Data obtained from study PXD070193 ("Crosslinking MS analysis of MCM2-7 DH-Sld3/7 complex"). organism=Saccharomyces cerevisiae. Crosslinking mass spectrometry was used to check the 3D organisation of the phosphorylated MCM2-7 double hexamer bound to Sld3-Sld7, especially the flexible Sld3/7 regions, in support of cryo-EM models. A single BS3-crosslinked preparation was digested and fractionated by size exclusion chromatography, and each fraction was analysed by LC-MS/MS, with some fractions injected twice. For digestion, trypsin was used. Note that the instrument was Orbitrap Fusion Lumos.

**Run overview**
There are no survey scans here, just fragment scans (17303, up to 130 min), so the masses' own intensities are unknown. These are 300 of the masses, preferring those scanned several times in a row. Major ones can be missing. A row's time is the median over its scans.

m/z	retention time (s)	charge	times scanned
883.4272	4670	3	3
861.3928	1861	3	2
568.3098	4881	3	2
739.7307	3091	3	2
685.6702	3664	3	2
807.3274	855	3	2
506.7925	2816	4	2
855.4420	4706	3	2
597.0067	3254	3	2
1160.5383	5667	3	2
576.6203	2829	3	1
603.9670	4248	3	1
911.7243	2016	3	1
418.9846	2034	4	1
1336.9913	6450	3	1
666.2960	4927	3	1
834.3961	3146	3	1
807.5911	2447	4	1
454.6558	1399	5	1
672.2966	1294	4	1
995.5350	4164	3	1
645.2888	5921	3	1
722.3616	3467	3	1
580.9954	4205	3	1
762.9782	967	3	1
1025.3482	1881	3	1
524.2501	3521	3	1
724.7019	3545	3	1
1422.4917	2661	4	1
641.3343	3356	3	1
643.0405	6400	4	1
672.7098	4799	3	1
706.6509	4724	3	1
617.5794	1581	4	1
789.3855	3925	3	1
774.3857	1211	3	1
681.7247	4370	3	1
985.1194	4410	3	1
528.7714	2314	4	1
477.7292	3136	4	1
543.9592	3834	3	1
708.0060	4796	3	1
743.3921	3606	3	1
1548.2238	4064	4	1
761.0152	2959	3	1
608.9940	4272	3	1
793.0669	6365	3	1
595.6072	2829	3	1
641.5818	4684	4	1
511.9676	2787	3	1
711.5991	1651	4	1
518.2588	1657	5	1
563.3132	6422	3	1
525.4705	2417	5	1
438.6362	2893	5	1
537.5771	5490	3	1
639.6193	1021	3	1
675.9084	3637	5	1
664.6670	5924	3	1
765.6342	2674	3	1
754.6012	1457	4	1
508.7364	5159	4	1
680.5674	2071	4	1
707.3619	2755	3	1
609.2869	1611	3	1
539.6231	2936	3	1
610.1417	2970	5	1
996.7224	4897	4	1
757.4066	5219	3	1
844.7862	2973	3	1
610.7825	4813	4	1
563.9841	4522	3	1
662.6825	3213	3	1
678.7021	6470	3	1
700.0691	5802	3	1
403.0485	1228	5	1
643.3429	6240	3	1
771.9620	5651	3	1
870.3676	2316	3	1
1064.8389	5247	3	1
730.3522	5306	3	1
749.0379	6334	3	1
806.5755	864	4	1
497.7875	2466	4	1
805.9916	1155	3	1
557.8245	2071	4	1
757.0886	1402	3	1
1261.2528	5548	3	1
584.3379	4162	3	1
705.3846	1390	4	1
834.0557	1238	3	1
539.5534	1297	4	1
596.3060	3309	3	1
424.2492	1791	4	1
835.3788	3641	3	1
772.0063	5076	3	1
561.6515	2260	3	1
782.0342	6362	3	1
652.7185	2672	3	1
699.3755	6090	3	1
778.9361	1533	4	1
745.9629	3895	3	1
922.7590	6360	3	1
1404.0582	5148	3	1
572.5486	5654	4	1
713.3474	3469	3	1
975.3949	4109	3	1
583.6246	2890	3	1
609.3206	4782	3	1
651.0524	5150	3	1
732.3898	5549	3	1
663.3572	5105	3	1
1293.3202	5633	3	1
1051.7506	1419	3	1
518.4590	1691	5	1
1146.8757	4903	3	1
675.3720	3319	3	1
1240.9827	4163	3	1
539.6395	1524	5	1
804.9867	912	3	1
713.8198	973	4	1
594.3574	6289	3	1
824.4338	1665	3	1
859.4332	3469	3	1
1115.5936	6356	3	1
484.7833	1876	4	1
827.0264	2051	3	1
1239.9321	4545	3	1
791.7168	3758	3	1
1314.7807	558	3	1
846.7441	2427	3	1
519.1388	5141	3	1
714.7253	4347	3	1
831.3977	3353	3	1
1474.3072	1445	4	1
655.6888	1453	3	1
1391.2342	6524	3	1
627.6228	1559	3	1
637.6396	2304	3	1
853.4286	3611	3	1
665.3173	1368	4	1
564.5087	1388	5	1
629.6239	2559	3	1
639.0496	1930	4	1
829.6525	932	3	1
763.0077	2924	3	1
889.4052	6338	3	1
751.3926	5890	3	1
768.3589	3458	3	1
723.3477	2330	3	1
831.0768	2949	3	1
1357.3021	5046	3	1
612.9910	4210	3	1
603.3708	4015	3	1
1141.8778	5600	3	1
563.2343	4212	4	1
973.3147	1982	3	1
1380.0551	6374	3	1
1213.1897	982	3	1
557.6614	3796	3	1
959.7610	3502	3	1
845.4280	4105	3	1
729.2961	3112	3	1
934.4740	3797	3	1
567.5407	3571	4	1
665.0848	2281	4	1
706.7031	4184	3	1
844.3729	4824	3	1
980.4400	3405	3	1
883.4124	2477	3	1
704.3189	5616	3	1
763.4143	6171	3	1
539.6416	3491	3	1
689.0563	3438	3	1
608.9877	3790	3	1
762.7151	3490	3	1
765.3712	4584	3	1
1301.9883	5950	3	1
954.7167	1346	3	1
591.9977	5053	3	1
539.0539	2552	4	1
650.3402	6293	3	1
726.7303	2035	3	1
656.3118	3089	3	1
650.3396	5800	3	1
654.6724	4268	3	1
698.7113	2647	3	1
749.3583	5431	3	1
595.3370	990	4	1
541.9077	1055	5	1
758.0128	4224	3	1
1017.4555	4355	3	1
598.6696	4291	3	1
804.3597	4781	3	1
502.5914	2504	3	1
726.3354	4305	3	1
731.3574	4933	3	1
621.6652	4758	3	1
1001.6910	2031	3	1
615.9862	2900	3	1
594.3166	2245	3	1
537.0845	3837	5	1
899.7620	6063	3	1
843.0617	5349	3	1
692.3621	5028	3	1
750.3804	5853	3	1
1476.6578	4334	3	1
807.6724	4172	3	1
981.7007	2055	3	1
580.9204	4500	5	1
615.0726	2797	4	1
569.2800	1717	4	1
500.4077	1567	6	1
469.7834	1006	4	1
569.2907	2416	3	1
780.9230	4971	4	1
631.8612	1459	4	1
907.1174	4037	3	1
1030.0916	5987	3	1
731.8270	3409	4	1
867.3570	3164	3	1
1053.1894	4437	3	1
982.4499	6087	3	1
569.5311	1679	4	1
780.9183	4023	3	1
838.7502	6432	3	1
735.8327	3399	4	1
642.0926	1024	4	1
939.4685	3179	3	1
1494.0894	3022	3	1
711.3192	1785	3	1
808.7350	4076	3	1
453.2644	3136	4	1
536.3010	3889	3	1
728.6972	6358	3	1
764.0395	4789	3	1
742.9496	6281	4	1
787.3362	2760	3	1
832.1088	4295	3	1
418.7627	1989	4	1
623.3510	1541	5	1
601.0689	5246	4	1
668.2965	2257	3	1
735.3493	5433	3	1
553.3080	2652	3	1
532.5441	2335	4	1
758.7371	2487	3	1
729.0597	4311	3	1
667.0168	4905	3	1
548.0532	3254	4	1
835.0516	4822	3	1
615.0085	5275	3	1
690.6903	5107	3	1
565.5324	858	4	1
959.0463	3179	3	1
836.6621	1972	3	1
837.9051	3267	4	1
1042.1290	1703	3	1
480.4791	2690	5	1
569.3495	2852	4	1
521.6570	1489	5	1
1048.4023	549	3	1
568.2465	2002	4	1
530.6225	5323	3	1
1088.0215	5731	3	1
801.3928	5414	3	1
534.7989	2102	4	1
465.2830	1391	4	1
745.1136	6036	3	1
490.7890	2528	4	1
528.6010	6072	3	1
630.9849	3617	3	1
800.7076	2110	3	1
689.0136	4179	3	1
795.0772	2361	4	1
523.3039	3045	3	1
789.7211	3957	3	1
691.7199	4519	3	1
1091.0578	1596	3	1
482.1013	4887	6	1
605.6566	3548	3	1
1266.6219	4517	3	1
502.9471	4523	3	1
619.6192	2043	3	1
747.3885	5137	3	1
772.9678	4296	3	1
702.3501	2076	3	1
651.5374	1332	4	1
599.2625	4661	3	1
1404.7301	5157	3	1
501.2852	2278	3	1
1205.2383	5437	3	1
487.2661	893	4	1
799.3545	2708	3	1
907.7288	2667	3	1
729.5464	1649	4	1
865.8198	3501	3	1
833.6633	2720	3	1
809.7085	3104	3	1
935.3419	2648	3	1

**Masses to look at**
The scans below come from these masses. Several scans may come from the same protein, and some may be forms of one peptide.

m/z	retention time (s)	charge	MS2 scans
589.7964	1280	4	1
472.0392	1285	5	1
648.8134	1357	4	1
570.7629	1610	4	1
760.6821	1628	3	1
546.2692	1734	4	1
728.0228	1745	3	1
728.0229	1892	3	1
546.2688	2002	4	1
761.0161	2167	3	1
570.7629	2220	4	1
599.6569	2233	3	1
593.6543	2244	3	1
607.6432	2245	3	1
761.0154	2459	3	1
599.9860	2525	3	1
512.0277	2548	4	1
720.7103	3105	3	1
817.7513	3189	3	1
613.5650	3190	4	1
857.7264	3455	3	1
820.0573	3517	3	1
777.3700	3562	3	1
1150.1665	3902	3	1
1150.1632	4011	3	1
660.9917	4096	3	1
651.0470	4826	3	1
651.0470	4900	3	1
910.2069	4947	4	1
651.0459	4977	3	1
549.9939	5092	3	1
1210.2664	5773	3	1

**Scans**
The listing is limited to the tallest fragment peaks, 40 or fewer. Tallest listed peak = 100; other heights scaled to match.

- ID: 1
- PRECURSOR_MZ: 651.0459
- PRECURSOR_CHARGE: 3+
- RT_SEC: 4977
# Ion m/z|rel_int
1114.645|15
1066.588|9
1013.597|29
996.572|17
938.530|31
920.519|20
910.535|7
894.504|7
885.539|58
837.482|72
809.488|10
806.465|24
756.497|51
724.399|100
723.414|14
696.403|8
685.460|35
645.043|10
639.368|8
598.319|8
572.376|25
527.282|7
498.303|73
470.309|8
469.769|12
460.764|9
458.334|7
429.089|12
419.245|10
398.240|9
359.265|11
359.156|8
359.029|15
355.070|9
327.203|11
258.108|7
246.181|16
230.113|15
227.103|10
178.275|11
Interpreted peaks: 246.18 y2+; 359.27 y3+; 458.33 y4+; 572.38 y5+; 685.46 y6+; 756.50 y7+; 885.54 y8+; 1013.60 y9+; 1114.65 y10+; 498.30 b4+; 724.40 b6+; 837.48 b7+; 419.25 b7++; 938.53 b8+; 469.77 b8++; 1066.59 b9+; 598.32 b10++; 996.57 y9-NH3+; 920.52 b8-H2O+; 460.76 b8-H2O++; 894.50 b16-NH3++; 470.31 a4+; 696.40 a6+; 809.49 a7+; 910.54 a8+; 645.04 precursor-H2O+++; 227.10 internal PQ(+0.98); 230.11 internal TQ; 258.11 internal QE; 327.20 internal INV; 359.16 internal TQE; 398.24 internal AINV
Best hit: ERVIPQ(+0.98)LTQEAINVIVK
Confidence: 95%
From: DNA replication licensing factor MCM3 (MCM3, P24279)

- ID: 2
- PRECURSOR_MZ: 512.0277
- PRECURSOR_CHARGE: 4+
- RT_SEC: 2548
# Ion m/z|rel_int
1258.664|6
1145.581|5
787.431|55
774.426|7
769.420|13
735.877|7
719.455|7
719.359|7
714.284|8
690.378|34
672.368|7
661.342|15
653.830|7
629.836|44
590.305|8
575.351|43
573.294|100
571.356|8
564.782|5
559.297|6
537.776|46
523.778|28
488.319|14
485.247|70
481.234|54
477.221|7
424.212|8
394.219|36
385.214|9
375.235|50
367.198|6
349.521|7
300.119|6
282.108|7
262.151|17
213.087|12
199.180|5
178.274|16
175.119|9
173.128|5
Interpreted peaks: 175.12 y1+; 262.15 y2+; 375.24 y3+; 488.32 y4+; 575.35 y5+; 690.38 y6+; 787.43 y7+; 394.22 y7++; 559.30 y15+++; 485.25 b4+; 719.36 b6+; 424.21 b7++; 481.23 b8++; 537.78 b9++; 1145.58 b10+; 573.29 b10++; 1258.66 b11+; 629.84 b11++; 735.88 b13++; 672.37 y6-H2O+; 769.42 y7-H2O+; 385.21 y7-H2O++; 564.78 b10-NH3++; 213.09 internal DP; 282.11 internal PDS-H2O; 300.12 internal PDS; 477.22 internal PHQN; 590.31 internal PHQNI; 661.34 internal PHQNIA
Best hit: VNRDPHQNIALPDSLLSR
Confidence: 99%
From: DNA replication licensing factor MCM3 (MCM3, P24279)

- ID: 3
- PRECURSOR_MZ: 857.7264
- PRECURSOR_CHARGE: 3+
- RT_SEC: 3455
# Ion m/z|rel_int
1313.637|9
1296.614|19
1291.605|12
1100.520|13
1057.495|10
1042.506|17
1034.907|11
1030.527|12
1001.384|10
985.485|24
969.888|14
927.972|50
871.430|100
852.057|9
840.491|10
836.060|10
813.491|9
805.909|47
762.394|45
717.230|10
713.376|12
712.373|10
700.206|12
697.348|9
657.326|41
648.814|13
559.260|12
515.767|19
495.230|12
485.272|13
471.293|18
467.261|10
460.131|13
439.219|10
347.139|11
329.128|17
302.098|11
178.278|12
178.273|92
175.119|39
Interpreted peaks: 175.12 y1+; 1030.53 y8+; 515.77 y8++; 1313.64 y11+; 657.33 y11++; 762.39 y13++; 805.91 y14++; 871.43 y15++; 927.97 y16++; 985.49 y17++; 1042.51 y18++; 717.23 b7+; 1296.61 y11-NH3+; 648.81 y11-NH3++; 700.21 b7-NH3+; 852.06 precursor-NH3+++; 302.10 internal GED; 460.13 internal DDND
Best hit: AGEDDNDIMSPLPADEEAELQRR
Confidence: 90%
From: DNA replication licensing factor MCM3 (MCM3, P24279)

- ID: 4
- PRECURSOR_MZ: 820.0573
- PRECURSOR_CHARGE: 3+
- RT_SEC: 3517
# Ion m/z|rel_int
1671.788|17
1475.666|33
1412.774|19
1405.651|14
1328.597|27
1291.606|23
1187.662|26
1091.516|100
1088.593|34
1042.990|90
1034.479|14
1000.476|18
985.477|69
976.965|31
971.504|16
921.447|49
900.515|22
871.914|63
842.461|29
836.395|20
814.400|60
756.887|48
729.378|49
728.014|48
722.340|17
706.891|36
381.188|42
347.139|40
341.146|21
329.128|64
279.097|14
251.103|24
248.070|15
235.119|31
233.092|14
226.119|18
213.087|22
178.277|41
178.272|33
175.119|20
Interpreted peaks: 381.19 y3+; 1328.60 y11+; 1475.67 y12+; 1671.79 y14+; 836.40 y14++; 248.07 b2+; 347.14 b3+; 329.13 b3-H2O+
Best hit: C(+57.02)SVIAAANPVFGQYDVNRDPHQ
Confidence: 90%
From: DNA replication licensing factor MCM3 (MCM3, P24279)

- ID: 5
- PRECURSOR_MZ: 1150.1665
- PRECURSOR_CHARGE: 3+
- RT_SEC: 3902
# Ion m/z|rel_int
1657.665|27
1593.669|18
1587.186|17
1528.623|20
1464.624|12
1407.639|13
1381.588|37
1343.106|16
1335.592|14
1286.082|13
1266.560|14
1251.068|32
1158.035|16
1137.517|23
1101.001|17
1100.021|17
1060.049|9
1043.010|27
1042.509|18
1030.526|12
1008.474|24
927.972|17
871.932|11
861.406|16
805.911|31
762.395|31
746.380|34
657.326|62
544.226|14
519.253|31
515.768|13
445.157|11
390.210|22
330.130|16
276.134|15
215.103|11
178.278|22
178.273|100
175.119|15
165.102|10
Interpreted peaks: 175.12 y1+; 1030.53 y8+; 515.77 y8++; 657.33 y11++; 762.40 y13++; 805.91 y14++; 927.97 y16++; 1042.51 y18++; 1100.02 y19++; 1286.08 y23++; 1343.11 y24++; 276.13 b2+; 330.13 internal EEA; 445.16 internal ADEE; 1043.01 y18++ isotope
Best hit: FQDDEQNAGEDDNDIMSPLPADEEAELQRR picked at isotope +1
Confidence: 75%
Alternative assignments: FQDDEQ(+0.98)NAGEDDNDIMSPLPADEEAELQRR (confidence 10%)
From: DNA replication licensing factor MCM3 (MCM3, P24279)

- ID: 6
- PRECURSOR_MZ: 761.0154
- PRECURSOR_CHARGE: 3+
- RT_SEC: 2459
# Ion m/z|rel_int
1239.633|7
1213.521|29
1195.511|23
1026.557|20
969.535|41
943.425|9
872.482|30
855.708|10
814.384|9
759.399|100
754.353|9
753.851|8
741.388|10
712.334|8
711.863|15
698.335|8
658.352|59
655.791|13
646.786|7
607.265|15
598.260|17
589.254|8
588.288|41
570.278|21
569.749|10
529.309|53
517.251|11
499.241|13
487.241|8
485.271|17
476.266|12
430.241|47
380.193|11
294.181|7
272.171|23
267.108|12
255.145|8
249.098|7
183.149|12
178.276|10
Interpreted peaks: 272.17 y2+; 430.24 y4+; 529.31 y5+; 658.35 y6+; 759.40 y7+; 872.48 y8+; 969.54 y9+; 485.27 y9++; 1026.56 y10+; 267.11 b2+; 380.19 b3+; 517.25 b4+; 588.29 b5+; 814.38 b7+; 943.43 b8+; 255.15 y2-NH3+; 741.39 y7-H2O+; 476.27 y9-H2O++; 1239.63 y13-H3PO4+; 249.10 b2-H2O+; 499.24 b4-H2O+; 570.28 b5-H2O+; 1213.52 b12-H3PO4+; 607.27 b12-H3PO4++; 655.79 b13-H3PO4++; 712.33 b14-H3PO4++
Best hit: EHLHAPEEGS(+79.97)SGPLTEVGTPR picked at isotope +1
Confidence: 50%
Alternative assignments: EHLHAPEEGSS(+79.97)GPLTEVGTPR picked at isotope +1 (confidence 45%)
From: DNA replication licensing factor MCM3 (MCM3, P24279)

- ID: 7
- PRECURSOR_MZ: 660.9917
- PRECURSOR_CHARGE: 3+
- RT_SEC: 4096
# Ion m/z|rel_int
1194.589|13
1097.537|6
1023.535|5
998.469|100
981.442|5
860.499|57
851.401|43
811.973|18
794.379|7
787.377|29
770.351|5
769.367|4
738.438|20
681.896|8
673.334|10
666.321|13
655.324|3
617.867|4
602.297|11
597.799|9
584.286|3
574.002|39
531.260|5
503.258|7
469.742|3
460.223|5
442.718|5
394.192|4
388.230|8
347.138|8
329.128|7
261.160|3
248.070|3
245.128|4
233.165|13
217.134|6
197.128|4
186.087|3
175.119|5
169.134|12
Compared with scan 4, the neutral mass is about 477.20 Da lighter. Shared peaks include that scan's b2+ and b3+. Shifted by that mass, divided by the ion's charge: scan 4's y11+ to 851.40 (y7+ here), y12+ to 998.47 (y8+ here), y14+ to 1194.59 (y10+ here), y14++ to 597.80 (y10++ here).
Interpreted peaks: 175.12 y1+; 388.23 y3+; 503.26 y4+; 666.32 y5+; 794.38 y6+; 851.40 y7+; 998.47 y8+; 1097.54 y9+; 1194.59 y10+; 597.80 y10++; 248.07 b2+; 347.14 b3+; 460.22 b4+; 531.26 b5+; 602.30 b6+; 673.33 b7+; 787.38 b8+; 981.44 y8-NH3+; 329.13 b3-H2O+; 584.29 b6-H2O+; 769.37 b8-H2O+; 770.35 b8-NH3+; 169.13 internal PV-CO; 186.09 internal AN; 197.13 internal PV
Best hit: C(+57.02)SVIAAANPVFGQYDVNR
Confidence: 99%
From: DNA replication licensing factor MCM3 (MCM3, P24279)

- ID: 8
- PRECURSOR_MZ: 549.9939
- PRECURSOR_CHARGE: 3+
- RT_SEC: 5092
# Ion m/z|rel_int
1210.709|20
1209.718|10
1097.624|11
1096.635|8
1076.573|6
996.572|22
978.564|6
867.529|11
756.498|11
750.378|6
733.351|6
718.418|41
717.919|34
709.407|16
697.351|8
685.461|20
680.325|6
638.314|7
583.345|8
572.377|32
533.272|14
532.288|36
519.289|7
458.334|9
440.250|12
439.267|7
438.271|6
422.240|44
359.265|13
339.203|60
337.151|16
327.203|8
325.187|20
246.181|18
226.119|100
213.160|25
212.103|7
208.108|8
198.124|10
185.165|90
Relative to scan 1, this peptide measures about 303.16 Da lighter. Shared peaks include scan 1's y2+, y3+, y4+, y5+, y6+ and y7+.
Interpreted peaks: 246.18 y2+; 359.27 y3+; 458.33 y4+; 572.38 y5+; 685.46 y6+; 756.50 y7+; 996.57 y9+; 1097.62 y10+; 1210.71 y11+; 718.42 y13++; 213.16 b2+; 438.27 b4+; 867.53 y8-H2O+; 978.56 y9-H2O+; 709.41 y13-H2O++; 185.17 a2+; 198.12 internal PQ-CO; 226.12 internal PQ; 327.20 internal INV; 339.20 internal IPQ; 440.25 internal PQLT; 680.33 internal PQLTQ(-17.03)E
Best hit: VIPQLTQ(-17.03)EAINVIVK
Confidence: 75%
From: DNA replication licensing factor MCM3 (MCM3, P24279), if the peptide is right

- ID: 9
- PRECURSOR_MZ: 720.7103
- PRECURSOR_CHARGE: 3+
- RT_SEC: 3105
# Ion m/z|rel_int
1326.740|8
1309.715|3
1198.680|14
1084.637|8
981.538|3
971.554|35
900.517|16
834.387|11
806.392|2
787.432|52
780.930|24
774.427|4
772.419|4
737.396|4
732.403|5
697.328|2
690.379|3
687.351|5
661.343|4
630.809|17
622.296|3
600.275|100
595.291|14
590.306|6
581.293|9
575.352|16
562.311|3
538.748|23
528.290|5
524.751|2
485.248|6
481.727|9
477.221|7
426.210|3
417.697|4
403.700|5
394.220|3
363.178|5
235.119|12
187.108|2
Compared with scan 2, the neutral mass is about 115.03 Da heavier. The peaks in common include scan 2's y5+, y6+, y7+ and y7++. Shifted by that mass, divided by the ion's charge: that scan's b4+ to 600.28 (b5+ here), b6+ to 834.39 (b7+ here), b7++ to 481.73 (b8++ here), b8++ to 538.75 (b9++ here), b9++ to 595.29 (b10++ here).
Interpreted peaks: 575.35 y5+; 690.38 y6+; 787.43 y7+; 394.22 y7++; 900.52 y8+; 971.55 y9+; 1084.64 y10+; 1198.68 y11+; 1326.74 y12+; 732.40 y13++; 780.93 y14++; 485.25 b4+; 600.28 b5+; 697.33 b6+; 834.39 b7+; 417.70 b7++; 481.73 b8++; 538.75 b9++; 595.29 b10++; 630.81 b11++; 687.35 b12++; 1309.72 y12-NH3+; 772.42 y14-NH3++; 622.30 b11-NH3++; 187.11 a2+; 806.39 a7+; 235.12 internal PH; 363.18 internal PHQ; 477.22 internal PHQN; 590.31 internal PHQNI; 661.34 internal PHQNIA
Best hit: DVNRDPHQNIALPDSLLSR
Confidence: 99%
From: DNA replication licensing factor MCM3 (MCM3, P24279)

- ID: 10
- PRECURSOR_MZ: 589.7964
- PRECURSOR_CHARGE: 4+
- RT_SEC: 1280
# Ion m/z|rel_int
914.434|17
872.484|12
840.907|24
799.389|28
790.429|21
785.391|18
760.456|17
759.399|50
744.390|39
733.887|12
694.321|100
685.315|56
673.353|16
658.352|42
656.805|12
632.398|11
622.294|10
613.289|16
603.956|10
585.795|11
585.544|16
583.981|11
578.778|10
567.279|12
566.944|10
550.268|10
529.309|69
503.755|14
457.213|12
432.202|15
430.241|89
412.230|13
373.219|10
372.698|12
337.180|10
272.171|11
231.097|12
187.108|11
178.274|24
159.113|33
Interpreted peaks: 272.17 y2+; 373.22 y3+; 430.24 y4+; 529.31 y5+; 658.35 y6+; 759.40 y7+; 872.48 y8+; 673.35 b5+; 337.18 b5++; 744.39 b6+; 372.70 b6++; 550.27 b9++; 578.78 b10++; 622.29 b11++; 694.32 b13++; 799.39 b15++; 566.94 b16+++; 914.43 b17++; 412.23 y4-H2O+; 613.29 b11-H2O++; 656.81 b12-H2O++; 685.32 b13-H2O++; 840.91 b16-H2O++; 585.54 precursor-NH3++++; 231.10 internal TE; 567.28 b16+++ isotope; 585.80 precursor-NH3++++ isotope
Best hit: REHLHAPEEGSSGPLTEVGTPR
Confidence: 99%
From: DNA replication licensing factor MCM3 (MCM3, P24279)

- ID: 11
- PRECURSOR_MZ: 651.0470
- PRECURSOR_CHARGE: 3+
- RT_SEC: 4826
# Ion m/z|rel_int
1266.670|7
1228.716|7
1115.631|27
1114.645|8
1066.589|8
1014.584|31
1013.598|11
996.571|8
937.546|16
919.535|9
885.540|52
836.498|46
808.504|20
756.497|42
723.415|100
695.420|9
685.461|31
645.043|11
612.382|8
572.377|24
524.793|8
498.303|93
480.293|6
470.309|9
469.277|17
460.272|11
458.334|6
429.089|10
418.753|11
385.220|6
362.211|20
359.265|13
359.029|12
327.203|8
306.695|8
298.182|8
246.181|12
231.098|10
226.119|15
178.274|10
Same precursor as scan 1, but 3 min earlier. A modification may sit on another residue here, which would move the fragments between the two sites. Shared peaks include scan 1's b9+, y2+, y3+, y4+, y5+, y6+, y7+ and y8+.
Interpreted peaks: 246.18 y2+; 359.27 y3+; 458.33 y4+; 572.38 y5+; 685.46 y6+; 756.50 y7+; 885.54 y8+; 1014.58 y9+; 1115.63 y10+; 1228.72 y11+; 385.22 b3+; 498.30 b4+; 298.18 b5++; 723.42 b6+; 362.21 b6++; 836.50 b7+; 418.75 b7++; 937.55 b8+; 469.28 b8++; 1066.59 b9+; 1266.67 b11+; 996.57 y9-H2O+; 480.29 b4-H2O+; 919.54 b8-H2O+; 460.27 b8-H2O++; 524.79 b9-H2O++; 470.31 a4+; 695.42 a6+; 808.50 a7+; 645.04 precursor-H2O+++; 226.12 internal PQ; 231.10 internal TQ(+0.98); 327.20 internal INV
Best hit: ERVIPQLTQ(+0.98)EAINVIVK
Confidence: 99%
From: DNA replication licensing factor MCM3 (MCM3, P24279)

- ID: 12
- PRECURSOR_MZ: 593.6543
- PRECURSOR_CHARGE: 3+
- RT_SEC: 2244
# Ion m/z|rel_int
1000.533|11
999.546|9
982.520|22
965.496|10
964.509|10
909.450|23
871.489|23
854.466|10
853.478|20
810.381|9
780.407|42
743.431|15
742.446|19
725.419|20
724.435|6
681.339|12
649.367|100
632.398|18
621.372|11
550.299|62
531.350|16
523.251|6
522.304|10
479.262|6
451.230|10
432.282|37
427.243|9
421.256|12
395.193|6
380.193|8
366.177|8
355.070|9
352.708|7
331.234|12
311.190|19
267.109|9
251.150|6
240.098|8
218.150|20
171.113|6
Interpreted peaks: 218.15 y2+; 331.23 y3+; 432.28 y4+; 531.35 y5+; 742.45 y7+; 999.55 y9+; 171.11 b2+; 421.26 b4+; 550.30 b5+; 649.37 b6+; 780.41 b7+; 909.45 b8+; 724.44 y7-H2O+; 725.42 y7-NH3+; 853.48 y8-NH3+; 427.24 y8-NH3++; 982.52 y9-NH3+; 522.30 a5+; 621.37 a6+; 251.15 internal IH; 267.11 internal HE; 366.18 internal HEV; 380.19 internal IHE; 451.23 internal AIHE; 479.26 internal IHEV
Best hit: VAIHEVMEQQT(-18.01)VTIAK
Confidence: 40%
From: DNA replication licensing factor MCM3 (MCM3, P24279), if the peptide is right

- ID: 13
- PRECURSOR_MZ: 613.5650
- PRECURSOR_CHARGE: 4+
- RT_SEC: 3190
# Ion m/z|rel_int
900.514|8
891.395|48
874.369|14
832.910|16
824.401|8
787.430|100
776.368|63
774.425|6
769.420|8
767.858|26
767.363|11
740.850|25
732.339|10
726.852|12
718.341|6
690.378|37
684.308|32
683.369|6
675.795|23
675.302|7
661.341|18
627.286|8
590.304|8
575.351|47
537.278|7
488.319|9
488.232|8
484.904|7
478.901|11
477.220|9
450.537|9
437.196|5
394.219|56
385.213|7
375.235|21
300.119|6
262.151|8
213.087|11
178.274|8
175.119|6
Relative to scan 9, this peptide measures about 291.12 Da heavier. The peaks in common include scan 9's y5+, y6+, y7+, y7++ and y8+. Moved by the same mass, divided by the ion's charge: that scan's b4+ to 776.37 (b6+ here), b5+ to 891.40 (b7+ here), b8++ to 627.29 (b10++ here), b9++ to 684.31 (b11++ here), b10++ to 740.85 (b12++ here).
Interpreted peaks: 175.12 y1+; 262.15 y2+; 375.24 y3+; 488.32 y4+; 575.35 y5+; 690.38 y6+; 787.43 y7+; 394.22 y7++; 900.51 y8+; 776.37 b6+; 891.40 b7+; 627.29 b10++; 684.31 b11++; 740.85 b12++; 832.91 b14++; 769.42 y7-H2O+; 385.21 y7-H2O++; 874.37 b7-NH3+; 437.20 b7-H2O++; 675.30 b11-H2O++; 675.80 b11-NH3++; 732.34 b12-NH3++; 767.36 b13-H2O++; 767.86 b13-NH3++; 824.40 b14-NH3++; 213.09 internal DP; 300.12 internal PDS; 477.22 internal PHQN; 590.30 internal PHQNI; 661.34 internal PHQNIA
Best hit: QYDVNRDPHQNIALPDSLLSR
Confidence: 99%
From: DNA replication licensing factor MCM3 (MCM3, P24279)

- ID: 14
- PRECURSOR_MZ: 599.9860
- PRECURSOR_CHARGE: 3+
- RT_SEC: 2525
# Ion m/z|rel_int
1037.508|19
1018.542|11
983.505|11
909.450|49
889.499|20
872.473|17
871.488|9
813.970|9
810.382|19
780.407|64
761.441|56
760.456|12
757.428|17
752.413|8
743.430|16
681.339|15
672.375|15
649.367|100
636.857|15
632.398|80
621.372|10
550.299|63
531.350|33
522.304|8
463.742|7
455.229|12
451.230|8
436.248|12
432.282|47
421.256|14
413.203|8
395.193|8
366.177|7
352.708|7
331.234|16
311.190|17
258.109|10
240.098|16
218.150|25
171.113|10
Interpreted peaks: 218.15 y2+; 331.23 y3+; 432.28 y4+; 531.35 y5+; 632.40 y6+; 761.44 y7+; 889.50 y8+; 1018.54 y9+; 171.11 b2+; 421.26 b4+; 550.30 b5+; 649.37 b6+; 780.41 b7+; 909.45 b8+; 455.23 b8++; 1037.51 b9+; 743.43 y7-H2O+; 871.49 y8-H2O+; 872.47 y8-NH3+; 436.25 y8-H2O++; 522.30 a5+; 621.37 a6+; 752.41 a7+; 240.10 internal EQ-H2O; 258.11 internal EQ; 366.18 internal HEV; 451.23 internal AIHE
Best hit: VAIHEVMEQQ(+0.98)TVTIAK
Confidence: 98%
From: DNA replication licensing factor MCM3 (MCM3, P24279)

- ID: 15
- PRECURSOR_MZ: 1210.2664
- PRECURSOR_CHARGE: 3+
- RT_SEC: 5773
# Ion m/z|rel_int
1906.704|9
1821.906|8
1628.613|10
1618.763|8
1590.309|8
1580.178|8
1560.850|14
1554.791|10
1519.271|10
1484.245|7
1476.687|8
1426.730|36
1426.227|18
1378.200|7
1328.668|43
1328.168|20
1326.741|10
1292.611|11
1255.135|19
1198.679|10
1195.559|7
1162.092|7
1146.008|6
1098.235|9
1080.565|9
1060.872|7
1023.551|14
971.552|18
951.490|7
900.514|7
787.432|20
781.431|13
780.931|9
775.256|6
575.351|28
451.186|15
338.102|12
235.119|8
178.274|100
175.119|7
Interpreted peaks: 175.12 y1+; 575.35 y5+; 787.43 y7+; 900.51 y8+; 971.55 y9+; 1198.68 y11+; 1326.74 y12+; 1560.85 y14+; 780.93 y14++; 1080.57 y19++; 1162.09 y20++; 1328.17 y23++; 1426.23 y25++; 338.10 b3+; 451.19 b4+; 1618.76 b30-H2O++; 781.43 y14++ isotope; 1328.67 y23++ isotope; 1426.73 y25++ isotope
Best hit: C(+47.98)SVIAAANPVFGQYDVNRDPHQNIALPDSLLSR
Confidence: 40%
From: DNA replication licensing factor MCM3 (MCM3, P24279), if the peptide is right

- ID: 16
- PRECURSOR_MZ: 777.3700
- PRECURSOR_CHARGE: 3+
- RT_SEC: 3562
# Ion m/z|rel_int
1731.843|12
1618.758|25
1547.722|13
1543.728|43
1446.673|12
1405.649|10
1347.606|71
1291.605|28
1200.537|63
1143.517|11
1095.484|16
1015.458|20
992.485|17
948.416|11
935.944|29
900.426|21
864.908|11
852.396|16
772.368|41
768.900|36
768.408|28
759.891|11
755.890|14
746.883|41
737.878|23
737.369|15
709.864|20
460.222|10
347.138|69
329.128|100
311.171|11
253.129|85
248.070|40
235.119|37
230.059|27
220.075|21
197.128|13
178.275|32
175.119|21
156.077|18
Relative to scan 4, this peptide measures about 128.06 Da lighter. Shared peaks include that scan's b2+ and b3+. Shifted by that mass, divided by the ion's charge: that scan's y3+ to 253.13 (y2+ here), y11+ to 1200.54 (y10+ here), y12+ to 1347.61 (y11+ here), y14+ to 1543.73 (y13+ here), y14++ to 772.37 (y13++ here).
Interpreted peaks: 156.08 y1+; 253.13 y2+; 737.37 y6+; 852.40 y7+; 1015.46 y8+; 1143.52 y9+; 1200.54 y10+; 1347.61 y11+; 1446.67 y12+; 1543.73 y13+; 772.37 y13++; 864.91 y15++; 900.43 y16++; 935.94 y17++; 992.49 y18++; 248.07 b2+; 347.14 b3+; 460.22 b4+; 235.12 y2-H2O+; 230.06 b2-H2O+; 329.13 b3-H2O+; 220.08 a2+; 197.13 internal PV; 311.17 internal NPV
Best hit: C(+57.02)SVIAAANPVFGQYDVNRDPH
Confidence: 99%
From: DNA replication licensing factor MCM3 (MCM3, P24279)

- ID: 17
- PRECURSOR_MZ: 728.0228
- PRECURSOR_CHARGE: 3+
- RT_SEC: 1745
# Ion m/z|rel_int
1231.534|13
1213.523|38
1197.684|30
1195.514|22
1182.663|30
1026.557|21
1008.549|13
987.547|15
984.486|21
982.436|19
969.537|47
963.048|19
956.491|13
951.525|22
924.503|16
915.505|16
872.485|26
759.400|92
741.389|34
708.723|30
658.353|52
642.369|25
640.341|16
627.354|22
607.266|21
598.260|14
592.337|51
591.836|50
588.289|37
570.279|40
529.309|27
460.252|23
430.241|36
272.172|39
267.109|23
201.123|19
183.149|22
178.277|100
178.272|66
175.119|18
Interpreted peaks: 175.12 y1+; 272.17 y2+; 430.24 y4+; 529.31 y5+; 658.35 y6+; 759.40 y7+; 872.49 y8+; 969.54 y9+; 1026.56 y10+; 267.11 b2+; 588.29 b5+; 982.44 b9+; 1213.52 b12+; 607.27 b12++; 640.34 y6-H2O+; 741.39 y7-H2O+; 951.53 y9-H2O+; 1008.55 y10-H2O+; 570.28 b5-H2O+; 1195.51 b12-H2O+; 598.26 b12-H2O++
Best hit: EHLHAPE(-18.01)EGSSGPLTEVGTPR
Confidence: 20%
Alternative assignments: EHLHAPEE(-18.01)GSSGPLTEVGTPR (confidence 20%); EHLHAPEEGS(-18.01)SGPLTEVGTPR (confidence 20%); EHLHAPEEGSS(-18.01)GPLTEVGTPR (confidence 20%)
From: DNA replication licensing factor MCM3 (MCM3, P24279)

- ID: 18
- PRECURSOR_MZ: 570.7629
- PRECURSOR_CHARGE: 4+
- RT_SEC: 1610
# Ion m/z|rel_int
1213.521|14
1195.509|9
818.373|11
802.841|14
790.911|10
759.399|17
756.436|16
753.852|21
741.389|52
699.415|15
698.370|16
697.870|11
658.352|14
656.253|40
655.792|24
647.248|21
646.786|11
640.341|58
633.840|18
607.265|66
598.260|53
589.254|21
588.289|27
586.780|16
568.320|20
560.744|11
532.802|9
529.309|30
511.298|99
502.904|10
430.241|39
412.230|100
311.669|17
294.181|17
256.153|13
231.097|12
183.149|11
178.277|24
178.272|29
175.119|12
Against scan 10, this peptide measures about 76.13 Da lighter. Recurring here: scan 10's y4+, y5+, y6+ and y7+. Shifted by that mass, divided by the ion's charge: scan 10's b13++ to 656.25 (b12++ here).
Interpreted peaks: 175.12 y1+; 430.24 y4+; 529.31 y5+; 658.35 y6+; 759.40 y7+; 588.29 b5+; 656.25 b12++; 412.23 y4-H2O+; 511.30 y5-H2O+; 256.15 y5-H2O++; 640.34 y6-H2O+; 741.39 y7-H2O+; 1213.52 b12-H3PO4+; 607.27 b12-H3PO4++; 647.25 b12-H2O++; 655.79 b13-H3PO4++; 802.84 b15-H2O++; 231.10 internal TE
Best hit: EHLHAPEEGS(+79.97)SGPLTEVGTPR
Confidence: 55%
Alternative assignments: EHLHAPEEGSS(+79.97)GPLTEVGTPR (confidence 35%)
From: DNA replication licensing factor MCM3 (MCM3, P24279)

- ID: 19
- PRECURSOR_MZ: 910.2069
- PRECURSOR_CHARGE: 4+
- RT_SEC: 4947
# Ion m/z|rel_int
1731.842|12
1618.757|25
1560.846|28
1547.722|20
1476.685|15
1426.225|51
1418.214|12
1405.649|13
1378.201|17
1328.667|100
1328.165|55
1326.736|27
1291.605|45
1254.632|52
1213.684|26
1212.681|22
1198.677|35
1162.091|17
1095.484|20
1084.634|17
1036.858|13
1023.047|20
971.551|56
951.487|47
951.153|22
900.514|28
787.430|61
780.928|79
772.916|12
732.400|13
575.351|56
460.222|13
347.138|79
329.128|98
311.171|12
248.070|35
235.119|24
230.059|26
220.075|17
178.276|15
Relative to scan 4, this peptide measures about 1179.65 Da heavier. Shared peaks include scan 4's b2+ and b3+. Shifted by that mass: that scan's y3+ to 1560.85 (y14+ here).
Interpreted peaks: 575.35 y5+; 787.43 y7+; 900.51 y8+; 971.55 y9+; 1084.63 y10+; 1198.68 y11+; 1326.74 y12+; 732.40 y13++; 1560.85 y14+; 780.93 y14++; 1023.05 y18++; 1162.09 y20++; 1254.63 y22++; 1328.17 y23++; 248.07 b2+; 347.14 b3+; 460.22 b4+; 230.06 b2-H2O+; 329.13 b3-H2O+; 220.08 a2+; 235.12 internal PH; 311.17 internal NPV; 1328.67 y23++ isotope
Best hit: C(+57.02)SVIAAANPVFGQYDVNRDPHQNIALPDSLLSR
Confidence: 99%
From: DNA replication licensing factor MCM3 (MCM3, P24279)

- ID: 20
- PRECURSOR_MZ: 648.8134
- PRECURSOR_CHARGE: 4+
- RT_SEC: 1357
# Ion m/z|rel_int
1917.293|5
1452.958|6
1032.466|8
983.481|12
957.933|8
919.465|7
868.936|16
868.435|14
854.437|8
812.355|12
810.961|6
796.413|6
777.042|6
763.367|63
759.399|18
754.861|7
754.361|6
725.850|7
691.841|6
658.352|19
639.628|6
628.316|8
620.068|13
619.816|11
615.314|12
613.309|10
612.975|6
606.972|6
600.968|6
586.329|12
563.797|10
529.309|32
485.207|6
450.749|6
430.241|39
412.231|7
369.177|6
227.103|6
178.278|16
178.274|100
Compared with scan 10, the neutral mass is about 236.07 Da heavier. Shared peaks include that scan's y4+, y5+, y6+ and y7+. Shifted by that mass, divided by the ion's charge: that scan's b13++ to 812.36 (b14++ here), b17++ to 1032.47 (b18++ here).
Interpreted peaks: 430.24 y4+; 529.31 y5+; 658.35 y6+; 759.40 y7+; 450.75 b7++; 563.80 b9++; 628.32 b10++; 812.36 b14++; 1032.47 b18++; 412.23 y4-H2O+; 763.37 b14-H3PO4++; 868.44 b16-H3PO4++; 983.48 b18-H3PO4++; 227.10 internal PE; 868.94 b16-H3PO4++ isotope
Best hit: RREHLHAPEEGS(+79.97)SGPLTEVGTPR
Confidence: 60%
Alternative assignments: RREHLHAPEEGSS(+79.97)GPLTEVGTPR (confidence 30%)
From: DNA replication licensing factor MCM3 (MCM3, P24279)

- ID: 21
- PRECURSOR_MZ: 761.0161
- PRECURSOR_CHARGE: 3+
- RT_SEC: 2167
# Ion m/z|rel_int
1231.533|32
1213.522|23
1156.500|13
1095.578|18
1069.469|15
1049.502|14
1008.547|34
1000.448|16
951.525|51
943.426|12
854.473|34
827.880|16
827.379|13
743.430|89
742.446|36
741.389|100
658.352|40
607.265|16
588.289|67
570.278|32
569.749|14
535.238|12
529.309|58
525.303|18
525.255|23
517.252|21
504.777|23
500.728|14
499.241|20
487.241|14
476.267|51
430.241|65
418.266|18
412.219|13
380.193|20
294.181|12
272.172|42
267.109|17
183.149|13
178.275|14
Interpreted peaks: 272.17 y2+; 430.24 y4+; 529.31 y5+; 658.35 y6+; 1049.50 y9+; 525.26 y9++; 267.11 b2+; 380.19 b3+; 517.25 b4+; 588.29 b5+; 943.43 b8+; 1000.45 b9+; 500.73 b9++; 1231.53 b12+; 741.39 y7-H3PO4+; 854.47 y8-H3PO4+; 951.53 y9-H3PO4+; 476.27 y9-H3PO4++; 1008.55 y10-H3PO4+; 504.78 y10-H3PO4++; 1095.58 y11-H3PO4+; 499.24 b4-H2O+; 570.28 b5-H2O+; 1069.47 b10-H2O+; 535.24 b10-H2O++; 1156.50 b11-H2O+; 1213.52 b12-H2O+; 607.27 b12-H2O++; 827.38 b16-H3PO4++; 827.88 b16-H3PO4++ isotope
Best hit: EHLHAPEEGSSGPLT(+79.97)EVGTPR picked at isotope +1
Confidence: 99%
From: DNA replication licensing factor MCM3 (MCM3, P24279)

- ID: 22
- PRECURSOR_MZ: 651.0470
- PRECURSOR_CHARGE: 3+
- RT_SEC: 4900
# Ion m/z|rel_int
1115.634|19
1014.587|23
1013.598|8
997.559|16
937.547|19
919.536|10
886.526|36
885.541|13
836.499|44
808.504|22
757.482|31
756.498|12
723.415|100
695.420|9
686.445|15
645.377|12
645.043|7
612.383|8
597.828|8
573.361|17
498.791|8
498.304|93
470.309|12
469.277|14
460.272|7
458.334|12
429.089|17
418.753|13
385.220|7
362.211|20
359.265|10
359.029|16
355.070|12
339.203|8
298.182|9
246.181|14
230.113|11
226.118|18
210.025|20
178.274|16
Same precursor as scan 11. A modification may sit on another residue here, which would move the fragments between the two sites. The peaks in common include scan 11's b7++, b8+, b8++, y2+, y3+, y4+, y9+ and y10+.
Interpreted peaks: 246.18 y2+; 359.27 y3+; 458.33 y4+; 573.36 y5+; 686.45 y6+; 757.48 y7+; 886.53 y8+; 1014.59 y9+; 1115.63 y10+; 385.22 b3+; 498.30 b4+; 298.18 b5++; 723.42 b6+; 362.21 b6++; 836.50 b7+; 418.75 b7++; 937.55 b8+; 469.28 b8++; 597.83 b10++; 997.56 y9-NH3+; 498.79 y9-H2O++; 919.54 b8-H2O+; 460.27 b8-H2O++; 470.31 a4+; 695.42 a6+; 808.50 a7+; 645.04 precursor-H2O+++; 645.38 precursor-NH3+++; 226.12 internal PQ; 230.11 internal TQ; 339.20 internal IPQ
Best hit: ERVIPQLTQEAIN(+0.98)VIVK
Confidence: 99%
From: DNA replication licensing factor MCM3 (MCM3, P24279)

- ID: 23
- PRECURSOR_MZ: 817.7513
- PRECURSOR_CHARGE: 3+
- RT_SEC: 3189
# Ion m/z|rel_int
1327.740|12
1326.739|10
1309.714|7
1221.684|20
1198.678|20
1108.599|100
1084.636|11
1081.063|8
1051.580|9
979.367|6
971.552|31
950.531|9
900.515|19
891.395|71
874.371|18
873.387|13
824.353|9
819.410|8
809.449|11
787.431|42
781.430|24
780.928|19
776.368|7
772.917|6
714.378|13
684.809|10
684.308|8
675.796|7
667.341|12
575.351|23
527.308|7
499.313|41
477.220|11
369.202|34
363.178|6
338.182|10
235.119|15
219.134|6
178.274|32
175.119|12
Same neutral mass as scan 13, at another charge and at about the same time. Recurring here: scan 13's b6+, b7+, b11++, y1+, y5+, y7+ and y8+.
Interpreted peaks: 175.12 y1+; 575.35 y5+; 787.43 y7+; 900.52 y8+; 971.55 y9+; 1084.64 y10+; 1198.68 y11+; 1326.74 y12+; 780.93 y14++; 776.37 b6+; 891.40 b7+; 684.31 b11++; 1309.71 y12-NH3+; 873.39 b7-H2O+; 874.37 b7-NH3+; 675.80 b11-NH3++; 235.12 internal PH; 363.18 internal PHQ; 477.22 internal PHQN; 684.81 b11++ isotope; 781.43 y14++ isotope; 1327.74 y12+ isotope
Best hit: QYDVNRDPHQNIALPDSLLSR
Confidence: 99%
From: DNA replication licensing factor MCM3 (MCM3, P24279)

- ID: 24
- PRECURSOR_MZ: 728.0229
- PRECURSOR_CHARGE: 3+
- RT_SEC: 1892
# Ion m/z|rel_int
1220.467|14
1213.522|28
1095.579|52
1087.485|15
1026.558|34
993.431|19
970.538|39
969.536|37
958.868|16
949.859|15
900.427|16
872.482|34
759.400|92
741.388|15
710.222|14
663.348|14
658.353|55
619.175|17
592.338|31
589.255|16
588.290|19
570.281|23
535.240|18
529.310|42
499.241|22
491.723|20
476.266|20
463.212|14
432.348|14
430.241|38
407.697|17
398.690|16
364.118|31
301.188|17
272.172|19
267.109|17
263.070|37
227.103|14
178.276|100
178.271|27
Interpreted peaks: 272.17 y2+; 430.24 y4+; 529.31 y5+; 658.35 y6+; 759.40 y7+; 872.48 y8+; 969.54 y9+; 1026.56 y10+; 267.11 b2+; 588.29 b5+; 398.69 b7++; 463.21 b8++; 491.72 b9++; 535.24 b10++; 1213.52 b12+; 741.39 y7-H2O+; 476.27 y9-H2O++; 1095.58 y11-H2O+; 499.24 b4-H2O+; 570.28 b5-H2O+; 970.54 y9+ isotope
Best hit: EHLHAPE(-18.01)EGSSGPLTEVGTPR
Confidence: 45%
Alternative assignments: EHLHAPEE(-18.01)GSSGPLTEVGTPR (confidence 40%)
From: DNA replication licensing factor MCM3 (MCM3, P24279)

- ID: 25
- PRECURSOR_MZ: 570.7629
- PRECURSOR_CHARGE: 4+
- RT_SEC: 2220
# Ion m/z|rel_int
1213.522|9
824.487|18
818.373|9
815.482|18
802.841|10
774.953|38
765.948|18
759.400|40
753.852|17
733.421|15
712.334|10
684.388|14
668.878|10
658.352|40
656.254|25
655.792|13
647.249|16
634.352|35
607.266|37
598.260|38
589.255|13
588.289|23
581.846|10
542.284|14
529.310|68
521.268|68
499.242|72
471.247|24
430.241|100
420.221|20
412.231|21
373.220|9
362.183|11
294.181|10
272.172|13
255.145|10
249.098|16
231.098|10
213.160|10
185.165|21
Against scan 10, this peptide measures about 76.13 Da lighter. Recurring here: scan 10's y2+, y3+, y4+, y5+, y6+ and y7+. Moved by the same mass, divided by the ion's charge: scan 10's b13++ to 656.25 (b12++ here).
Interpreted peaks: 272.17 y2+; 373.22 y3+; 430.24 y4+; 529.31 y5+; 658.35 y6+; 759.40 y7+; 588.29 b5+; 656.25 b12++; 255.15 y2-NH3+; 412.23 y4-H2O+; 249.10 b2-H2O+; 362.18 b3-H2O+; 499.24 b4-H2O+; 1213.52 b12-H3PO4+; 607.27 b12-H3PO4++; 647.25 b12-H2O++; 655.79 b13-H3PO4++; 712.33 b14-H3PO4++; 802.84 b15-H2O++; 231.10 internal TE
Best hit: EHLHAPEEGS(+79.97)SGPLTEVGTPR
Confidence: 55%
Alternative assignments: EHLHAPEEGSS(+79.97)GPLTEVGTPR (confidence 35%)
From: DNA replication licensing factor MCM3 (MCM3, P24279)

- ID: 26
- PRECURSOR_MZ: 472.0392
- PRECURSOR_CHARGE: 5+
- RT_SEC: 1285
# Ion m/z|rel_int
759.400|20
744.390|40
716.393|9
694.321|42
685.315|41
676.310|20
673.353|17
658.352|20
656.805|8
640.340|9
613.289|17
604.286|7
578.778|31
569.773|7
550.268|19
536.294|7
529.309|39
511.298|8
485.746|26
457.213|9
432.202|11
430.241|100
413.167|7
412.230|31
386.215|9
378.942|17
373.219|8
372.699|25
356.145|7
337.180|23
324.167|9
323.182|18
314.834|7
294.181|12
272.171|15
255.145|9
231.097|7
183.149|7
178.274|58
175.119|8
Same neutral mass as scan 10, at another charge and at about the same time. The peaks in common include that scan's b10++, b13++, y2+, y3+, y4+, y5+, y6+ and y7+.
Interpreted peaks: 175.12 y1+; 272.17 y2+; 373.22 y3+; 430.24 y4+; 529.31 y5+; 658.35 y6+; 759.40 y7+; 536.29 b4+; 673.35 b5+; 337.18 b5++; 744.39 b6+; 372.70 b6++; 485.75 b8++; 324.17 b8+++; 550.27 b9++; 578.78 b10++; 694.32 b13++; 255.15 y2-NH3+; 412.23 y4-H2O+; 511.30 y5-H2O+; 640.34 y6-H2O+; 569.77 b10-H2O++; 613.29 b11-H2O++; 656.81 b12-H2O++; 685.32 b13-H2O++; 716.39 a6+; 231.10 internal TE; 356.15 internal PEE; 413.17 internal PEEG
Best hit: REHLHAPEEGSSGPLTEVGTPR
Confidence: 99%
From: DNA replication licensing factor MCM3 (MCM3, P24279)

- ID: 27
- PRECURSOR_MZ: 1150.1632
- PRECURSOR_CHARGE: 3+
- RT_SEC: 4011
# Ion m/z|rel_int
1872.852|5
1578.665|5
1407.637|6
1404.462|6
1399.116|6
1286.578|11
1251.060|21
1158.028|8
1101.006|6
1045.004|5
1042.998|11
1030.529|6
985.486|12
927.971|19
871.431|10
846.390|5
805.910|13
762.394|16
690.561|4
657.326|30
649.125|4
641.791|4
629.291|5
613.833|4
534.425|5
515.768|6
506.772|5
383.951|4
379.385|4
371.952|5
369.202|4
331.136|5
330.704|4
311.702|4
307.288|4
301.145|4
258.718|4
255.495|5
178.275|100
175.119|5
Relative to scan 3, the neutral mass is about 877.31 Da heavier. Shared peaks include scan 3's y8+, y8++, y11++, y13++, y14++, y15++, y16++ and y17++.
Interpreted peaks: 175.12 y1+; 1030.53 y8+; 515.77 y8++; 657.33 y11++; 762.39 y13++; 805.91 y14++; 871.43 y15++; 927.97 y16++; 985.49 y17++; 1043.00 y18++; 1158.03 y20++; 1251.06 y22++; 1286.58 y23++; 1407.64 y25++; 1399.12 y25-NH3++; 1578.67 y28-NH3++
Best hit: FQDDEQNAGEDDN(+0.98)DIMSPLPADEEAELQRR
Confidence: 90%
From: DNA replication licensing factor MCM3 (MCM3, P24279)

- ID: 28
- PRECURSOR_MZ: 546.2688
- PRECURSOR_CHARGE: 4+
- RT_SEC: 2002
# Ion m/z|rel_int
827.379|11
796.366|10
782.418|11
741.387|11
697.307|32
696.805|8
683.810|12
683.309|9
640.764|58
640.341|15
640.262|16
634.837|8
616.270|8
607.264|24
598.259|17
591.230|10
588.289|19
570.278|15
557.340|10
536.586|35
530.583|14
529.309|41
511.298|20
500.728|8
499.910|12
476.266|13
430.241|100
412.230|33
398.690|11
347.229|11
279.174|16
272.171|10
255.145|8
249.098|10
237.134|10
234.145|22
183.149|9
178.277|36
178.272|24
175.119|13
Interpreted peaks: 175.12 y1+; 272.17 y2+; 430.24 y4+; 529.31 y5+; 640.34 y6+; 741.39 y7+; 476.27 y9++; 588.29 b5+; 500.73 b9++; 616.27 b12++; 827.38 b16++; 255.15 y2-NH3+; 412.23 y4-H2O+; 511.30 y5-H2O+; 249.10 b2-H2O+; 570.28 b5-H2O+; 796.37 b7-H2O+; 398.69 b7-H2O++; 607.26 b12-H2O++
Best hit: EHLHAPEEGSSGPLTE(-18.01)VGTPR
Confidence: 30%
Alternative assignments: EHLHAPEEGSSGPLT(-18.01)EVGTPR (confidence 5%)
From: DNA replication licensing factor MCM3 (MCM3, P24279), if the peptide is right

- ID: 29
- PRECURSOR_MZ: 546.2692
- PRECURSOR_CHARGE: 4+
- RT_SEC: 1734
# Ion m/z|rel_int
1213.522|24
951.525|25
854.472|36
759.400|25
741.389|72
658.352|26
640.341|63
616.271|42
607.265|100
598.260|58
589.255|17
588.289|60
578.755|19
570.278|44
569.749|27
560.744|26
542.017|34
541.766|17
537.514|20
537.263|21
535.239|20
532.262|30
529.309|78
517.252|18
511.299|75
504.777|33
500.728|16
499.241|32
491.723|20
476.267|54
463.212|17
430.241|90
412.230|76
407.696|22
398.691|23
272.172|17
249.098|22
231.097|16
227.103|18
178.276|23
Interpreted peaks: -
Best hit: unknown

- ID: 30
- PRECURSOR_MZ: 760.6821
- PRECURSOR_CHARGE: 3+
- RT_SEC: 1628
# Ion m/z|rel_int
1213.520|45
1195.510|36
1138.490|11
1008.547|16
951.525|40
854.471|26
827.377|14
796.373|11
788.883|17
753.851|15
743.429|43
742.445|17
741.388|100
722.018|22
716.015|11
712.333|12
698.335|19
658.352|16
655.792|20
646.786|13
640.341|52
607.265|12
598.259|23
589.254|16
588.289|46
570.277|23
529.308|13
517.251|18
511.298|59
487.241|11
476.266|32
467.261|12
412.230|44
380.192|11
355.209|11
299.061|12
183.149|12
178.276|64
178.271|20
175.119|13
Interpreted peaks: 175.12 y1+; 380.19 b3+; 517.25 b4+; 588.29 b5+; 355.21 y3-H3PO4+; 412.23 y4-H3PO4+; 511.30 y5-H3PO4+; 640.34 y6-H3PO4+; 741.39 y7-H3PO4+; 854.47 y8-H3PO4+; 951.53 y9-H3PO4+; 476.27 y9-H3PO4++; 1008.55 y10-H3PO4+; 570.28 b5-H2O+; 796.37 b7-H2O+; 1213.52 b12-H2O+; 607.27 b12-H2O++; 655.79 b13-H2O++; 712.33 b14-H2O++; 827.38 b16-H2O++
Best hit: EHLHAPEEGSSGPLTEVGT(+79.97)PR
Confidence: 90%
Alternative assignments: EHLHAPEEGSSGPLT(+79.97)EVGTPR (confidence 5%)
From: DNA replication licensing factor MCM3 (MCM3, P24279)

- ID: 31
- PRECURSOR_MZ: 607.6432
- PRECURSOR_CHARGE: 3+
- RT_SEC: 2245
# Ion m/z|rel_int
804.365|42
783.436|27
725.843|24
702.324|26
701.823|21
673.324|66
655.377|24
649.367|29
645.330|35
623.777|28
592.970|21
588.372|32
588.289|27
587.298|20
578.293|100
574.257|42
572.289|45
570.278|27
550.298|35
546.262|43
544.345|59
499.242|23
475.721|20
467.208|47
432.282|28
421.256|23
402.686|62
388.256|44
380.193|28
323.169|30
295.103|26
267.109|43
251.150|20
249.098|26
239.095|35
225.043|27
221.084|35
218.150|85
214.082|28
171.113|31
Relative to scan 14, this peptide measures about 22.97 Da heavier. Shared peaks include scan 14's b2+, b4+, y2+ and y4+.
Interpreted peaks: 218.15 y2+; 432.28 y4+; 171.11 b2+; 421.26 b4+; 574.26 b5+; 673.32 b6+; 804.37 b7+; 402.69 b7++; 467.21 b8++; 546.26 a5+; 645.33 a6+
Best hit: VAIHEVMEQQTVTIAK + an aluminium ion in place of three protons (+23.958 Da) (site open)
Confidence: 90%
From: DNA replication licensing factor MCM3 (MCM3, P24279)

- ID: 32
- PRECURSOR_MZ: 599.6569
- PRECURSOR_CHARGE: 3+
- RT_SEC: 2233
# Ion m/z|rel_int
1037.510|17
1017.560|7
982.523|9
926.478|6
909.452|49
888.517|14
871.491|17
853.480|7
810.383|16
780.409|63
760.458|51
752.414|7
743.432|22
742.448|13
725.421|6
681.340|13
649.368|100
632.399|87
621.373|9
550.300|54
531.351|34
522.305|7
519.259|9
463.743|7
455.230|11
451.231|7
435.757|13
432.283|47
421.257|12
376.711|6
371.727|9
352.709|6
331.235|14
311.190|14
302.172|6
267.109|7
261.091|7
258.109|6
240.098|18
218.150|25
Relative to scan 14, this peptide measures about 0.99 Da lighter. Recurring here: scan 14's b8+, b8++, b9+, y2+, y3+, y4+, y5+ and y6+. Shifted by that mass: scan 14's y7+ to 760.46, y8+ to 888.52, y9+ to 1017.56.
Interpreted peaks: 218.15 y2+; 331.24 y3+; 432.28 y4+; 531.35 y5+; 632.40 y6+; 760.46 y7+; 888.52 y8+; 1017.56 y9+; 421.26 b4+; 550.30 b5+; 649.37 b6+; 780.41 b7+; 909.45 b8+; 455.23 b8++; 1037.51 b9+; 519.26 b9++; 742.45 y7-H2O+; 743.43 y7-NH3+; 371.73 y7-H2O++; 871.49 y8-NH3+; 435.76 y8-H2O++; 522.31 a5+; 621.37 a6+; 752.41 a7+; 240.10 internal EQ-H2O; 258.11 internal EQ; 261.09 internal ME; 267.11 internal HE; 302.17 internal TVT; 451.23 internal AIHE
Best hit: VAIHEVMEQQTVTIAK
Confidence: 99%
From: DNA replication licensing factor MCM3 (MCM3, P24279)

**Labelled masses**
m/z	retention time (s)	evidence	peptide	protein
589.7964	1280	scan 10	REHLHAPEEGSSGPLTEVGTPR	MCM3
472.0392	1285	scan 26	REHLHAPEEGSSGPLTEVGTPR	MCM3
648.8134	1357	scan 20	RREHLHAPEEGS(+79.97)SGPLTEVGTPR (site uncertain)	MCM3
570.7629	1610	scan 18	EHLHAPEEGS(+79.97)SGPLTEVGTPR (site uncertain)	MCM3
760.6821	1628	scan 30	EHLHAPEEGSSGPLTEVGT(+79.97)PR (site uncertain)	MCM3
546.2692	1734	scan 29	not assigned	-
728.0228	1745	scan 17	EHLHAPE(-18.01)EGSSGPLTEVGTPR (site uncertain)	MCM3
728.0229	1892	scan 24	EHLHAPE(-18.01)EGSSGPLTEVGTPR (site uncertain)	MCM3
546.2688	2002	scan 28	EHLHAPEEGSSGPLTE(-18.01)VGTPR (only a guess)	MCM3, if the peptide is right
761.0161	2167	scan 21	EHLHAPEEGSSGPLT(+79.97)EVGTPR picked at isotope +1	MCM3
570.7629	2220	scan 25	EHLHAPEEGS(+79.97)SGPLTEVGTPR (site uncertain)	MCM3
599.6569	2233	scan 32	VAIHEVMEQQTVTIAK	MCM3
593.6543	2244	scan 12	VAIHEVMEQQT(-18.01)VTIAK (only a guess)	MCM3, if the peptide is right
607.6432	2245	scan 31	VAIHEVMEQQTVTIAK + an aluminium ion in place of three protons (+23.958 Da) (site open)	MCM3
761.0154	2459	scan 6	EHLHAPEEGS(+79.97)SGPLTEVGTPR picked at isotope +1 (site uncertain)	MCM3
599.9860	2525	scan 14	VAIHEVMEQQ(+0.98)TVTIAK	MCM3
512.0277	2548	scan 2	VNRDPHQNIALPDSLLSR	MCM3
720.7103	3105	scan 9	DVNRDPHQNIALPDSLLSR	MCM3
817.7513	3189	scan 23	QYDVNRDPHQNIALPDSLLSR	MCM3
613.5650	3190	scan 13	QYDVNRDPHQNIALPDSLLSR	MCM3
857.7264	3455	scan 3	AGEDDNDIMSPLPADEEAELQRR	MCM3
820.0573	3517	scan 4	C(+57.02)SVIAAANPVFGQYDVNRDPHQ	MCM3
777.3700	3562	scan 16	C(+57.02)SVIAAANPVFGQYDVNRDPH	MCM3
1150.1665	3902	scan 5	FQDDEQNAGEDDNDIMSPLPADEEAELQRR picked at isotope +1 (uncertain)	MCM3
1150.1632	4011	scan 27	FQDDEQNAGEDDN(+0.98)DIMSPLPADEEAELQRR	MCM3
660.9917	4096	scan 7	C(+57.02)SVIAAANPVFGQYDVNR	MCM3
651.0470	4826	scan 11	ERVIPQLTQ(+0.98)EAINVIVK	MCM3
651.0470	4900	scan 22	ERVIPQLTQEAIN(+0.98)VIVK	MCM3
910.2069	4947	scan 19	C(+57.02)SVIAAANPVFGQYDVNRDPHQNIALPDSLLSR	MCM3
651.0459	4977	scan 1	ERVIPQ(+0.98)LTQEAINVIVK	MCM3
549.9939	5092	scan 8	VIPQLTQ(-17.03)EAINVIVK (uncertain)	MCM3, if the peptide is right
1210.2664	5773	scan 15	C(+47.98)SVIAAANPVFGQYDVNRDPHQNIALPDSLLSR (only a guess)	MCM3, if the peptide is right

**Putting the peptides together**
- Scans 1, 2, 3, 4, 5, 6, 7, 9, 10, 11, 13, 14, 16, 17, 18, 19, 20, 21, 22, 23, 24, 25, 26, 27, 30, 31 and 32: 14 peptides of DNA replication licensing factor MCM3 (MCM3, P24279). These scans cover residues 484-499, 510-542, 665-681, 808-837 and 848-870 of its 971 residues. Scans 8, 12, 15 and 28 may belong here too.